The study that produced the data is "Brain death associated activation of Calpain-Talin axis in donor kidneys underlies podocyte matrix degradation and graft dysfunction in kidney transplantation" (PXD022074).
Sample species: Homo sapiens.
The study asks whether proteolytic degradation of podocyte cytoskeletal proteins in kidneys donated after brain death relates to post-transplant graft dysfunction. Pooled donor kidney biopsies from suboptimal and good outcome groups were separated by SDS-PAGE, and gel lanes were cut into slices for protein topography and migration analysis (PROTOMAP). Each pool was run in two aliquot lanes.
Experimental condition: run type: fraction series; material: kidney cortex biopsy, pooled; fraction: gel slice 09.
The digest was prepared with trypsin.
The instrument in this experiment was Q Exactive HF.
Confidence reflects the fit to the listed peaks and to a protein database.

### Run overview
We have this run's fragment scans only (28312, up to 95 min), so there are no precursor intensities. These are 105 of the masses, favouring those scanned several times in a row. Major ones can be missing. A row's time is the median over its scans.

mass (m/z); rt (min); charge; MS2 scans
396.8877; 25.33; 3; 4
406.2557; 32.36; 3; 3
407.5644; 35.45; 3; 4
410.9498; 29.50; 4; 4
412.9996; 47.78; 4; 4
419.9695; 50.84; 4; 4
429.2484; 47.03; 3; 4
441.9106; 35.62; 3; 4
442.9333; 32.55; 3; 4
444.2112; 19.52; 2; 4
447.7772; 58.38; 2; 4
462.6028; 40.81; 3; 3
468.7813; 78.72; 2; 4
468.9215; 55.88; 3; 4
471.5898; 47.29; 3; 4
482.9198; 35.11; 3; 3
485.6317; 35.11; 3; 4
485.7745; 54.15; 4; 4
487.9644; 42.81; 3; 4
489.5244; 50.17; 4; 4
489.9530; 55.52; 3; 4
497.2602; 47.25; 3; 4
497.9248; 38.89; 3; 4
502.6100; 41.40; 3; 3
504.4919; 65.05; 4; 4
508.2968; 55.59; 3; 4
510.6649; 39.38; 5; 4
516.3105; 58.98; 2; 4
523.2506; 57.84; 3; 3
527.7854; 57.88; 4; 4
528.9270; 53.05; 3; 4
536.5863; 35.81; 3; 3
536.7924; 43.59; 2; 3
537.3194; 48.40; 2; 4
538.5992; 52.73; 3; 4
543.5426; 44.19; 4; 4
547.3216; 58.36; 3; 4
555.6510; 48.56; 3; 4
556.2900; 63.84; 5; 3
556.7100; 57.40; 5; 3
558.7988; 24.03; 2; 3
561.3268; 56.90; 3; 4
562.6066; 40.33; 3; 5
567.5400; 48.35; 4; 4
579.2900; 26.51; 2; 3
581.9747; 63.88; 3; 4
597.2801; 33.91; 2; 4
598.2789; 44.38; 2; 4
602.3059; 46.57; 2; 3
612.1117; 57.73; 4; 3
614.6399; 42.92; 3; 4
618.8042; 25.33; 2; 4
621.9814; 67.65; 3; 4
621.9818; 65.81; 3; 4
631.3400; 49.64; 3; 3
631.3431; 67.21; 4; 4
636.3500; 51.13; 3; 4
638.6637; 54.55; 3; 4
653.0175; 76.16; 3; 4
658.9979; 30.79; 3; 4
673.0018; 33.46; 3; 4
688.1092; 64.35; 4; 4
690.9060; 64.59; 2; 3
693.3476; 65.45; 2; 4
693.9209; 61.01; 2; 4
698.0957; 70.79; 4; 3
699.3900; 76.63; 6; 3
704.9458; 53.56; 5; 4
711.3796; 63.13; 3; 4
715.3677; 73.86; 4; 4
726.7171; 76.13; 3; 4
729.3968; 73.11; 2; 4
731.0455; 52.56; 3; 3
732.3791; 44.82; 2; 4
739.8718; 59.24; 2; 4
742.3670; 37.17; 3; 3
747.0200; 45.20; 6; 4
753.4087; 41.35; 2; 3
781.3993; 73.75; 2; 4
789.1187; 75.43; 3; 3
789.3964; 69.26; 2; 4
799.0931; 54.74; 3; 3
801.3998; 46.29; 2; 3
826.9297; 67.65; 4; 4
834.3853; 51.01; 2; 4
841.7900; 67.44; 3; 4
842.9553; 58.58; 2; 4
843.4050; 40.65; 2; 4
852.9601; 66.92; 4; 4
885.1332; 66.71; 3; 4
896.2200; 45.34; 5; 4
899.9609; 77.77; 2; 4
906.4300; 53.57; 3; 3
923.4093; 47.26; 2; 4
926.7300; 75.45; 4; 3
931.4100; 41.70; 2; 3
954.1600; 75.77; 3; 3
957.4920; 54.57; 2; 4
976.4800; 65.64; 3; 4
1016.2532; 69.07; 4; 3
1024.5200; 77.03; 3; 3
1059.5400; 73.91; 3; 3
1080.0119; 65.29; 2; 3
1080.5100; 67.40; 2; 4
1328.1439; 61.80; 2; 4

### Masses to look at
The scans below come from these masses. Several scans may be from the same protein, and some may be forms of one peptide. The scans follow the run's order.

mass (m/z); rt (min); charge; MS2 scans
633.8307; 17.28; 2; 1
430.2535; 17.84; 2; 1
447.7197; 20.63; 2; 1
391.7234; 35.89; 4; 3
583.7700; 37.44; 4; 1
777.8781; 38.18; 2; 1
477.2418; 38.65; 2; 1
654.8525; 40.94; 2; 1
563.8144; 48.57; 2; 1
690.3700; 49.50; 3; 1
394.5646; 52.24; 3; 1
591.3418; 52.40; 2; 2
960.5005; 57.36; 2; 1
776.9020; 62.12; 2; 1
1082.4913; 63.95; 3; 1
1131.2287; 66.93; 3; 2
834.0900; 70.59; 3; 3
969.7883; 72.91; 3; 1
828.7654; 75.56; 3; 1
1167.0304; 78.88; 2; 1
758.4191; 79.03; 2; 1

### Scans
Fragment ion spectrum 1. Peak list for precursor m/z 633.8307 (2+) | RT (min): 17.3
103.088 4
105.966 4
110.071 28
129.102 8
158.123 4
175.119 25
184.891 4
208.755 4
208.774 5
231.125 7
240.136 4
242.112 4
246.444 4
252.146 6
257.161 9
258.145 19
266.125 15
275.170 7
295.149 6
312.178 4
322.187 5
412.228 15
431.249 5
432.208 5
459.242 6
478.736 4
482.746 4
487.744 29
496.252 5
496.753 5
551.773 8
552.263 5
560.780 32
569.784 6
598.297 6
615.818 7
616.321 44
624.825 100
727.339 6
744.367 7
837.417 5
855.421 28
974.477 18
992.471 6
Putative IDs:
#1 (ac)-AQAREEKHQK - 90%
What each peak is:
110.071 → imm H
129.102 → y1-H2O
242.112 → b2
257.161 → y2-H2O
258.145 → y2-NH3
266.125 → HQ internal
275.170 → y2
412.228 → y3
487.744 → b8-H2O(2+)
496.753 → b8(2+)
551.773 → b9-H2O(2+)
552.263 → b9-NH3(2+)
560.780 → b9(2+)
598.297 → b5
624.825 → p-H2O(2+)
727.339 → b6
837.417 → b7-H2O
855.421 → b7
974.477 → b8-H2O

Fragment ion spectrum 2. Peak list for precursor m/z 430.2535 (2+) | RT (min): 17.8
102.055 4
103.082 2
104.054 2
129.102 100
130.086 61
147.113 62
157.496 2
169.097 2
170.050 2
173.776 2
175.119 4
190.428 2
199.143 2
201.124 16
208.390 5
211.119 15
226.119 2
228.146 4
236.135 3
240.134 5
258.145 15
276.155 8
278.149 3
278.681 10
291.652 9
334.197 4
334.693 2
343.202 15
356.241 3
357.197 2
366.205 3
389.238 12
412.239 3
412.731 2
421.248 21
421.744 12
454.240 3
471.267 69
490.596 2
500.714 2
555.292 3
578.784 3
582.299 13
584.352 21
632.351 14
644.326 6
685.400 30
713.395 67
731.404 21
Putative IDs:
#1 ARKDLEK - 98%
What each peak is:
102.055 → imm E
129.102 → y1-H2O
130.086 → y1-NH3
147.113 → y1
211.119 → b2-NH3
228.146 → b2
236.135 → b4(2+)
258.145 → y2-H2O
276.155 → y2
356.241 → b3
357.197 → b6(2+)
389.238 → y3
421.248 → p-H2O(2+)
421.744 → p-NH3(2+)
454.240 → b4-NH3
471.267 → b4
584.352 → b5
685.400 → a6
713.395 → b6

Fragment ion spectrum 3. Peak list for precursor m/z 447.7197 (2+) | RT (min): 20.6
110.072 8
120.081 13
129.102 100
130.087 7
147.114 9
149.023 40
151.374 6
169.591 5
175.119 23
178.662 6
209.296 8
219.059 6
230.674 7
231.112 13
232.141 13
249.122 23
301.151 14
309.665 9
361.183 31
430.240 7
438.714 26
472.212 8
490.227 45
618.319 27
Putative IDs:
#1 EFKEEGR - 99%
What each peak is:
120.081 → imm F
175.119 → y1
232.141 → y2
249.122 → a2
301.151 → y5-NH3(2+)
309.665 → y5(2+)
361.183 → y3
438.714 → p-H2O(2+)
472.212 → y4-H2O
490.227 → y4
618.319 → y5

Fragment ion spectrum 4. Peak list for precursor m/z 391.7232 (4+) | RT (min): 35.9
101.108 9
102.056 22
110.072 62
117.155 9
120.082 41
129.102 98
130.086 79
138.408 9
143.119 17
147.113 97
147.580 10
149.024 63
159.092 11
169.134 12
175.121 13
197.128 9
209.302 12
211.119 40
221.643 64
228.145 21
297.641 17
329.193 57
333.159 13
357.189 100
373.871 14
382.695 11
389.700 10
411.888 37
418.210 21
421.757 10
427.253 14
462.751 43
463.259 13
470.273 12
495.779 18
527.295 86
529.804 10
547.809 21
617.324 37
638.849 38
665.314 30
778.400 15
Putative IDs:
#1 ARELGLGRHENAIK - 99%
What each peak is:
101.108 → imm K
102.056 → imm E
110.072 → imm H
129.102 → y1-H2O
130.086 → y1-NH3
147.113 → y1
211.119 → b2-NH3
228.145 → b2
329.193 → a3
357.189 → b3
373.871 → b10(3+)
411.888 → b11(3+)
427.253 → b8(2+)
462.751 → y8(2+)
470.273 → b4
495.779 → b9(2+)
527.295 → b5
547.809 → y10(2+)
617.324 → b11(2+)

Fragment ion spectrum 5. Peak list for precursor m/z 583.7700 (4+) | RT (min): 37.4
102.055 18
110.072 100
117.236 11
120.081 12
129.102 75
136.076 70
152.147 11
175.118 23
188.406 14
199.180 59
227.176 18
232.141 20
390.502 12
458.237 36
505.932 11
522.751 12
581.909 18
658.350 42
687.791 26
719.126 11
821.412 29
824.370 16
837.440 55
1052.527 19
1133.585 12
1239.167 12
Putative IDs:
#1 KDDRDASFHC(cam)AAHYSLPEGR - 90%
What each peak is:
102.055 → imm E
110.072 → imm H
120.081 → imm F
136.076 → imm Y
175.118 → y1
232.141 → y2
458.237 → y4
658.350 → y6
687.791 → b12(2+)
821.412 → y7

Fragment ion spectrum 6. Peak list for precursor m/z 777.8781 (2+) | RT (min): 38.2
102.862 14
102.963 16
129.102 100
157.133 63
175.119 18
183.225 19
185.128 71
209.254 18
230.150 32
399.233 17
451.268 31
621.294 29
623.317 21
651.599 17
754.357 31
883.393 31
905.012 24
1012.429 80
Putative IDs:
#1 AIETKEEMGDYIR - 99%
What each peak is:
157.133 → a2
175.119 → y1
185.128 → b2
230.150 → TK internal
451.268 → y3
621.294 → y10(2+)
623.317 → y5
754.357 → y6
883.393 → y7
1012.429 → y8

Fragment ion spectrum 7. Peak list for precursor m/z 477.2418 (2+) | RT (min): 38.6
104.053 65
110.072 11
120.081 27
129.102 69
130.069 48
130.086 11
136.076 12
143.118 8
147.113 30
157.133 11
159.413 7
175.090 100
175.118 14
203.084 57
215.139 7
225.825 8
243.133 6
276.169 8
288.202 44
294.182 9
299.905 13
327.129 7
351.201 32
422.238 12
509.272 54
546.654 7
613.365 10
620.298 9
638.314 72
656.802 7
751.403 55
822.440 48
Putative IDs:
#1 MAIESAGFK - 99%
What each peak is:
104.053 → imm M
120.081 → imm F
129.102 → y1-H2O
130.086 → y1-NH3
147.113 → y1
175.090 → a2
203.084 → b2
215.139 → IE-CO internal
243.133 → IE internal
276.169 → y2-H2O
294.182 → y2
351.201 → y3
422.238 → y4
509.272 → y5
620.298 → y6-H2O
638.314 → y6
751.403 → y7
822.440 → y8

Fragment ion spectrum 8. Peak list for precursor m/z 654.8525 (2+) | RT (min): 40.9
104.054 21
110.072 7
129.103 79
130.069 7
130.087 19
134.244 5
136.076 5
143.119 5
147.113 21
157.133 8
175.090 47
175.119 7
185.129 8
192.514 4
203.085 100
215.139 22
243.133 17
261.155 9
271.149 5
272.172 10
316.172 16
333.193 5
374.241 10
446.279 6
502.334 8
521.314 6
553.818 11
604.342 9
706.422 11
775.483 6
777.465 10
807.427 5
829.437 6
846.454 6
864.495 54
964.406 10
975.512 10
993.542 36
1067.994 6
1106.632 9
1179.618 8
Relative to scan 7, the neutral mass is about 355.22 Da heavier. Recurring here: that scan's b2 and y1. Moved by the same mass: that scan's y3 to 706.422 (y6 here), y4 to 777.465 (y7 here), y5 to 864.495 (y8 here), y6 to 993.542 (y9 here), y7 to 1106.632 (y10 here).
Putative IDs:
#1 MAIESAGFKLNK - 99%
What each peak is:
104.054 → imm M
129.103 → y1-H2O
130.087 → y1-NH3
147.113 → y1
157.133 → AI-CO internal
175.090 → a2
185.129 → AI internal
203.085 → b2
215.139 → IE-CO internal
243.133 → IE internal
261.155 → y2
316.172 → b3
333.193 → GFK internal
374.241 → y3
446.279 → GFKL internal
502.334 → y4
553.818 → y10(2+)
706.422 → y6
777.465 → y7
864.495 → y8
975.512 → y9-H2O
993.542 → y9
1106.632 → y10

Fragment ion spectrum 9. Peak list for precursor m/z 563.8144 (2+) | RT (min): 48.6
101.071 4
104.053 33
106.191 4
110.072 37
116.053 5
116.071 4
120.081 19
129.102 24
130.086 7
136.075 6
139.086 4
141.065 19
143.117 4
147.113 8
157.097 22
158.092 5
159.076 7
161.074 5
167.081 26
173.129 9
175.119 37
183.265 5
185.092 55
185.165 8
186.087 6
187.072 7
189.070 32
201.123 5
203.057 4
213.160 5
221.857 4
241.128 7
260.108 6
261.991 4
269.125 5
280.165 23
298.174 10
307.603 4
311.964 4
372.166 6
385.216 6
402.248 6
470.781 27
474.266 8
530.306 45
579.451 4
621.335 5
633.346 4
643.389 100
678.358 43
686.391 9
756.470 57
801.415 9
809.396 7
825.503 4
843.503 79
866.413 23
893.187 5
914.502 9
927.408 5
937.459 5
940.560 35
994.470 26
Putative IDs:
#1 ADPSILQNLR - 99%
What each peak is:
101.071 → imm Q
157.097 → PS-CO internal
158.092 → y1-NH3
159.076 → a2
167.081 → PS-H2O internal
173.129 → SI-CO internal
175.119 → y1
185.092 → PS internal
187.072 → b2
201.123 → SI internal
280.165 → PSI-H2O internal
298.174 → PSI internal
385.216 → y3-NH3
402.248 → y3
470.781 → y8(2+)
530.306 → y4
643.389 → y5
756.470 → y6
825.503 → y7-H2O
843.503 → y7
940.560 → y8
Probably co-isolated: MGAGMGFGLER, charge 2, m/z 563.26; its peaks: b2 189.070, b3 260.108, y4 474.266, y5 621.335, y6 678.358, y7 809.396, y9 937.459

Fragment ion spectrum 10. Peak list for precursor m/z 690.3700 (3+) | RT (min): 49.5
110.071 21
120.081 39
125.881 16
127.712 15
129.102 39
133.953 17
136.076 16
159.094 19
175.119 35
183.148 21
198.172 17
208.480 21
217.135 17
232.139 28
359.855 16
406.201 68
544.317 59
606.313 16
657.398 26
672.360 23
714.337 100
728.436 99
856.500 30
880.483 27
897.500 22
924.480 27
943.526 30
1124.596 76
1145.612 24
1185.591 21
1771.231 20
Putative IDs:
#1 GERELEPITTSQALQIAGR - 99%
What each peak is:
175.119 → y1
232.139 → y2
406.201 → b7(2+)
544.317 → y5
657.398 → y6
714.337 → b6
728.436 → y7
856.500 → y8
924.480 → b8
943.526 → y9
1145.612 → y11

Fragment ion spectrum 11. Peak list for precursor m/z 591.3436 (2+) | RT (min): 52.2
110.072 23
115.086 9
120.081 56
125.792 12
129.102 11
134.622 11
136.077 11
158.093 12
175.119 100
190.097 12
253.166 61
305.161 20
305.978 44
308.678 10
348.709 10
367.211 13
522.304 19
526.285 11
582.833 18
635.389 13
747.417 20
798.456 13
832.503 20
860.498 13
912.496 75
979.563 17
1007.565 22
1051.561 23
Putative IDs:
#1 IRNYLSIFR - 99%
What each peak is:
120.081 → imm F
136.077 → imm Y
158.093 → y1-NH3
175.119 → y1
253.166 → b2-NH3
305.161 → y2-NH3
367.211 → b3-NH3
522.304 → y4
526.285 → y8-NH3(2+)
582.833 → p-NH3(2+)
635.389 → y5
747.417 → b6
798.456 → y6
832.503 → a7
860.498 → b7
912.496 → y7
1007.565 → b8

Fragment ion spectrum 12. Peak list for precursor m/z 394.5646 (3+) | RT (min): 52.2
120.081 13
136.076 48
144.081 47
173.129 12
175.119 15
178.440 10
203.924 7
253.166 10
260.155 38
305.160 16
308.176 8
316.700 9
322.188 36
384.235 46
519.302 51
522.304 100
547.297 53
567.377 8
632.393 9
Putative IDs:
#1 IRNYLSIFR - 99%
What each peak is:
120.081 → imm F
136.076 → imm Y
175.119 → y1
253.166 → b2-NH3
305.160 → y2-NH3
322.188 → y2
384.235 → b3
519.302 → a4
522.304 → y4
547.297 → b4

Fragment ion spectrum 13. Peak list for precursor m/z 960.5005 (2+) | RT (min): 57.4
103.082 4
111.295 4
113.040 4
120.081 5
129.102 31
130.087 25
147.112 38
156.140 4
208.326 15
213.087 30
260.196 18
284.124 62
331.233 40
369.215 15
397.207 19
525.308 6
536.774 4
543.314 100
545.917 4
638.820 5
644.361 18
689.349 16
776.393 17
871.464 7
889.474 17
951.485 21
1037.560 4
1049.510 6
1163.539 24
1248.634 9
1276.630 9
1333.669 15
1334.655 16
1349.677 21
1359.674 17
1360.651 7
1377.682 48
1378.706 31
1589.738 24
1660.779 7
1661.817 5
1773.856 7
Putative IDs:
#1 EFTRLEIC(cam)NLTPDALK - 99%
What each peak is:
120.081 → imm F
129.102 → y1-H2O
130.087 → y1-NH3
147.112 → y1
213.087 → PD internal
260.196 → y2
284.124 → PDA internal
331.233 → y3
397.207 → PDAL internal
525.308 → y5-H2O
543.314 → y5
638.820 → b10(2+)
644.361 → y6
689.349 → b11(2+)
776.393 → b6
871.464 → b7-H2O
889.474 → b7
951.485 → p-H2O(2+)
1049.510 → b8
1163.539 → b9
1248.634 → a10
1276.630 → b10
1349.677 → a11
1359.674 → b11-H2O
1360.651 → b11-NH3
1377.682 → b11
1660.779 → b14

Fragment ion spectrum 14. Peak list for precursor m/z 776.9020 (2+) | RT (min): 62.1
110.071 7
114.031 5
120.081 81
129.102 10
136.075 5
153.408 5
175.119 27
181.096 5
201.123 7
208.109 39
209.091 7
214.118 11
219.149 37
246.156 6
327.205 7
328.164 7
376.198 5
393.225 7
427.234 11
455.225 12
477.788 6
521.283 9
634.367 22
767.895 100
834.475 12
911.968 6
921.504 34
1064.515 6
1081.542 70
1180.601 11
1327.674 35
Putative IDs:
#1 QPFVC(cam)SSLLQFAR - 99%
What each peak is:
120.081 → imm F
175.119 → y1
201.123 → SL internal
208.109 → b2-H2O
209.091 → b2-NH3
246.156 → y2
376.198 → y3-NH3
393.225 → y3
455.225 → b4-NH3
521.283 → y4
634.367 → y5
767.895 → p-H2O(2+)
834.475 → y7
921.504 → y8
1064.515 → y9-NH3
1081.542 → y9
1180.601 → y10
1327.674 → y11

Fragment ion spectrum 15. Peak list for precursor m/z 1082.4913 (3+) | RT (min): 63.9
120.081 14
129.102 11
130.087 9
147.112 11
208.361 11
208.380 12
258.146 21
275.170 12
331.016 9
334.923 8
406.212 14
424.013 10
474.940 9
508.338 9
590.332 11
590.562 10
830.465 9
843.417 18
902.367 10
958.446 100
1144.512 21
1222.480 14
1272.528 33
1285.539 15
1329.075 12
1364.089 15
Putative IDs:
#1 IRLDETDDPDDYGDRESGC(cam)SFVLALMQK - 90%
What each peak is:
120.081 → imm F
129.102 → y1-H2O
130.087 → y1-NH3
147.112 → y1
258.146 → y2-NH3
275.170 → y2
406.212 → y3
590.332 → y5
843.417 → b7
958.446 → b8
1144.512 → y20(2+)
1222.480 → b21(2+)
1285.539 → b11
1364.089 → b24(2+)

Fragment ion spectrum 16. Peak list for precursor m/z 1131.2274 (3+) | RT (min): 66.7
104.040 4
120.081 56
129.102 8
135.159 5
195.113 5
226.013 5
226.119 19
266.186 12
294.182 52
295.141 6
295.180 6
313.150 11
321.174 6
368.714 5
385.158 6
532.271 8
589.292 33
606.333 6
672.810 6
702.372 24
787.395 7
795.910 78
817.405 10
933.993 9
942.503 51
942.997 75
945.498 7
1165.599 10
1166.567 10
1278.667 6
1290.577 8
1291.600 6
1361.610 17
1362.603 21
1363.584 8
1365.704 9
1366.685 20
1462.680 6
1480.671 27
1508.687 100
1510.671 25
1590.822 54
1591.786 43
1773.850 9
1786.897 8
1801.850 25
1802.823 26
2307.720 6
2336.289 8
Putative IDs:
#1 C(cam)LQ(-nh3)SGTLFRDEAFPPVPQSLGYKDLGPNSSK - 35%
#2 none of these - 65%
What each peak is:
120.081 → imm F
129.102 → y1-H2O
195.113 → PP internal
226.119 → PQ internal
294.182 → PPV internal
295.141 → PQS-H2O internal
313.150 → PQS internal
321.174 → y3
385.158 → b3
532.271 → y5
589.292 → y6
672.810 → b12-NH3(2+)
702.372 → y7
787.395 → y15-NH3(2+)
795.910 → y15(2+)
817.405 → y8
933.993 → y18-NH3(2+)
942.503 → y18(2+)
942.997 → y18(2+) iso1
945.498 → y9
1165.599 → y11
1278.667 → y12
1290.577 → b11
1361.610 → b12
1362.603 → b12 iso1
1365.704 → y13
1508.687 → b13
1590.822 → y15
1773.850 → a16
1801.850 → b16

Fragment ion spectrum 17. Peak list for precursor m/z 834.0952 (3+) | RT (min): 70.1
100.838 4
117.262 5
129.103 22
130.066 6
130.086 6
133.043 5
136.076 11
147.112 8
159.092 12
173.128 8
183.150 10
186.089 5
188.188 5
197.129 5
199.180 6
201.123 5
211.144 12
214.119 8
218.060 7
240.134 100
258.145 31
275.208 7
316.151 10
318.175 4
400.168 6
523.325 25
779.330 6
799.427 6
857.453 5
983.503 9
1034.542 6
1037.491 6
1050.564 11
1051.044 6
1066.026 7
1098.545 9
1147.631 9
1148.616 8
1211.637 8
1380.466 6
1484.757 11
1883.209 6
Putative IDs:
#1 GSLLGC(cam)SIDISSVLDM(ox)EAITFKK - 90%
What each peak is:
129.103 → y1-H2O
130.086 → y1-NH3
133.043 → imm C(cam)
147.112 → y1
173.128 → SL-CO internal
201.123 → SL internal
218.060 → GC(cam) internal
240.134 → b3-H2O
258.145 → b3
275.208 → y2
316.151 → SID internal
523.325 → y4
799.427 → y14(2+)
1098.545 → y9
1147.631 → y10-CH4SO
1211.637 → y10
1484.757 → y13

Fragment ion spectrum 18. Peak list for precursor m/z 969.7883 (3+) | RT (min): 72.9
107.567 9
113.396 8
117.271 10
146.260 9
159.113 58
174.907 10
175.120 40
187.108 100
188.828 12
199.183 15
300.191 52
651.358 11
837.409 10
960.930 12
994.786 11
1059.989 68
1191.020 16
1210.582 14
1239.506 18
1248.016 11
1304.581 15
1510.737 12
Putative IDs:
#1 SVILDC(cam)TPTGTHDHYMLEWFLTDR - 90%
What each peak is:
159.113 → a2
175.120 → y1
187.108 → b2
300.191 → b3
651.358 → y5
837.409 → y6
960.930 → y15(2+)
1059.989 → y17(2+)
1210.582 → y9
1239.506 → y20-NH3(2+)
1304.581 → y21(2+)
1510.737 → y11

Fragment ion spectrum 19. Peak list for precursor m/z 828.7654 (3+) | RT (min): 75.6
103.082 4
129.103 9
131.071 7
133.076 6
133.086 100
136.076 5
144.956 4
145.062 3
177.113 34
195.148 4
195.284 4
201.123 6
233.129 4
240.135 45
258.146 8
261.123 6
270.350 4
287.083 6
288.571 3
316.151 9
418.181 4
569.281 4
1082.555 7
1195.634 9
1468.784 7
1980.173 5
Compared with scan 17, the neutral mass is about 15.99 Da lighter. Recurring here: that scan's b3. Shifted by that mass: scan 17's y9 to 1082.555, y10 to 1195.634, y13 to 1468.784.
Putative IDs:
#1 GSLLGC(cam)SIDISSVLDMEAITFKK - 60%
#2 none of these - 40%
What each peak is:
129.103 → y1-H2O
145.062 → b2
240.135 → b3-H2O
258.146 → b3
316.151 → SID internal
1082.555 → y9
1195.634 → y10
1468.784 → y13

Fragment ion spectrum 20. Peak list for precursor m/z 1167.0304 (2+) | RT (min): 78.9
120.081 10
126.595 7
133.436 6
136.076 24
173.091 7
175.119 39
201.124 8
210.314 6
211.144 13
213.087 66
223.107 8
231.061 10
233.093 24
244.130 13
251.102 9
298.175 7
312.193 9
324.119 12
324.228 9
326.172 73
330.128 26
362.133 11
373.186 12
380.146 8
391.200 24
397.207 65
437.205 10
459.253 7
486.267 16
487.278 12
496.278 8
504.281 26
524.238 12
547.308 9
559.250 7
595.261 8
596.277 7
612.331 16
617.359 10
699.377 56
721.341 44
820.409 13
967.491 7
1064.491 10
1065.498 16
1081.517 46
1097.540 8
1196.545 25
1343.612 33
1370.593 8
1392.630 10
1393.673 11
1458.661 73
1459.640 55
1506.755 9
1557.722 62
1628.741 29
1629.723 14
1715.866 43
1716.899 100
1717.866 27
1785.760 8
Putative IDs:
#1 YSEPDLAVDFDNFVC(pam)C(cam)LVR - 90%
What each peak is:
120.081 → imm F
136.076 → imm Y
175.119 → y1
223.107 → a2
233.093 → b2-H2O
251.102 → b2
326.172 → PDL internal
362.133 → b3-H2O
373.186 → C(cam)LV internal
380.146 → b3
397.207 → PDLA internal
496.278 → PDLAV internal
547.308 → y4
721.341 → y5
820.409 → y6
967.491 → y7
1064.491 → y8-NH3
1081.517 → y8
1196.545 → y9
1343.612 → y10
1458.661 → y11
1557.722 → y12
1628.741 → y13

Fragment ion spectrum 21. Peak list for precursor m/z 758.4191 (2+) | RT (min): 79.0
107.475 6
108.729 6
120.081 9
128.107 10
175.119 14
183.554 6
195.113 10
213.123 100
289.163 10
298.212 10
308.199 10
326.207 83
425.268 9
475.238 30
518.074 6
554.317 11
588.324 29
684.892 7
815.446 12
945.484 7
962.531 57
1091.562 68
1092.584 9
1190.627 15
Putative IDs:
#1 (ac)-LGLVEFNILWNR - 85%
#2 none of these - 15%
What each peak is:
120.081 → imm F
128.107 → a1
175.119 → y1
195.113 → b2-H2O
213.123 → b2
289.163 → y2
298.212 → a3
308.199 → b3-H2O
326.207 → b3
425.268 → b4
475.238 → y3
554.317 → b5
588.324 → y4
945.484 → y7-NH3
962.531 → y7
1091.562 → y8
1190.627 → y9

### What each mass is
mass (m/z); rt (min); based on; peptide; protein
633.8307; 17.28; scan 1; (ac)-AQAREEKHQK; MSN (or a close relative)
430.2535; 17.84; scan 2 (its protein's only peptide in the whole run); ARKDLEK; ARHGEF7 (or a close relative) (rests on one peptide)
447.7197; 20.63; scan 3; EFKEEGR; CCDC93
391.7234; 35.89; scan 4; ARELGLGRHENAIK; CAPN1
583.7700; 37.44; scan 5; KDDRDASFHC(cam)AAHYSLPEGR; BCAM
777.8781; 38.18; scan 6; AIETKEEMGDYIR; CCDC93
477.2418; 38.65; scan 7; MAIESAGFK; CAPN1
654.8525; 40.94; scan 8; MAIESAGFKLNK; CAPN1
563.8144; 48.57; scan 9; ADPSILQNLR; CCDC93
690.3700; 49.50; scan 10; GERELEPITTSQALQIAGR; SUPV3L1
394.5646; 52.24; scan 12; IRNYLSIFR; CAPN1
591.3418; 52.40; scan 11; IRNYLSIFR; CAPN1
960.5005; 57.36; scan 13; EFTRLEIC(cam)NLTPDALK; CAPN1
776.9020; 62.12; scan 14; QPFVC(cam)SSLLQFAR; SUPV3L1
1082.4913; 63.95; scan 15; IRLDETDDPDDYGDRESGC(cam)SFVLALMQK; CAPN1
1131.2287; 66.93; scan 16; C(cam)LQ(-nh3)SGTLFRDEAFPPVPQSLGYKDLGPNSSK (only a guess); CAPN1, if the peptide is right
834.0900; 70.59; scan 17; GSLLGC(cam)SIDISSVLDM(ox)EAITFKK; CAPN1
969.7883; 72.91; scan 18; SVILDC(cam)TPTGTHDHYMLEWFLTDR; BCAM
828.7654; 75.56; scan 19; GSLLGC(cam)SIDISSVLDMEAITFKK (uncertain); CAPN1, if the peptide is right
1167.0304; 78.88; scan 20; YSEPDLAVDFDNFVC(pam)C(cam)LVR; CAPN1
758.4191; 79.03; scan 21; (ac)-LGLVEFNILWNR; CAPN1

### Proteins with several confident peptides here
- Scans 3, 6 and 9: 3 peptides of Coiled-coil domain-containing protein 93 (CCDC93, Q567U6). These scans cover residues 127-139, 378-387 and 611-617 of its 631 residues.
- Scans 4, 7, 8, 11, 12, 13, 15, 17, 20 and 21: 9 peptides of Calpain-1 catalytic subunit (CAPN1, P07384). These scans cover residues 23-36, 245-267, 344-359, 399-426, 605-625, 642-653 and 663-681 of its 714 residues. Scans 16 and 19 may belong here too.
- Scans 5 and 18: 2 peptides of Basal cell adhesion molecule (BCAM, P50895). These scans cover residues 48-71 and 228-247 of its 628 residues.
- Scans 10 and 14: 2 peptides of ATP-dependent RNA helicase SUPV3L1, mitochondrial (SUPV3L1, Q8IYB8). These scans cover residues 452-470 and 583-595 of its 786 residues.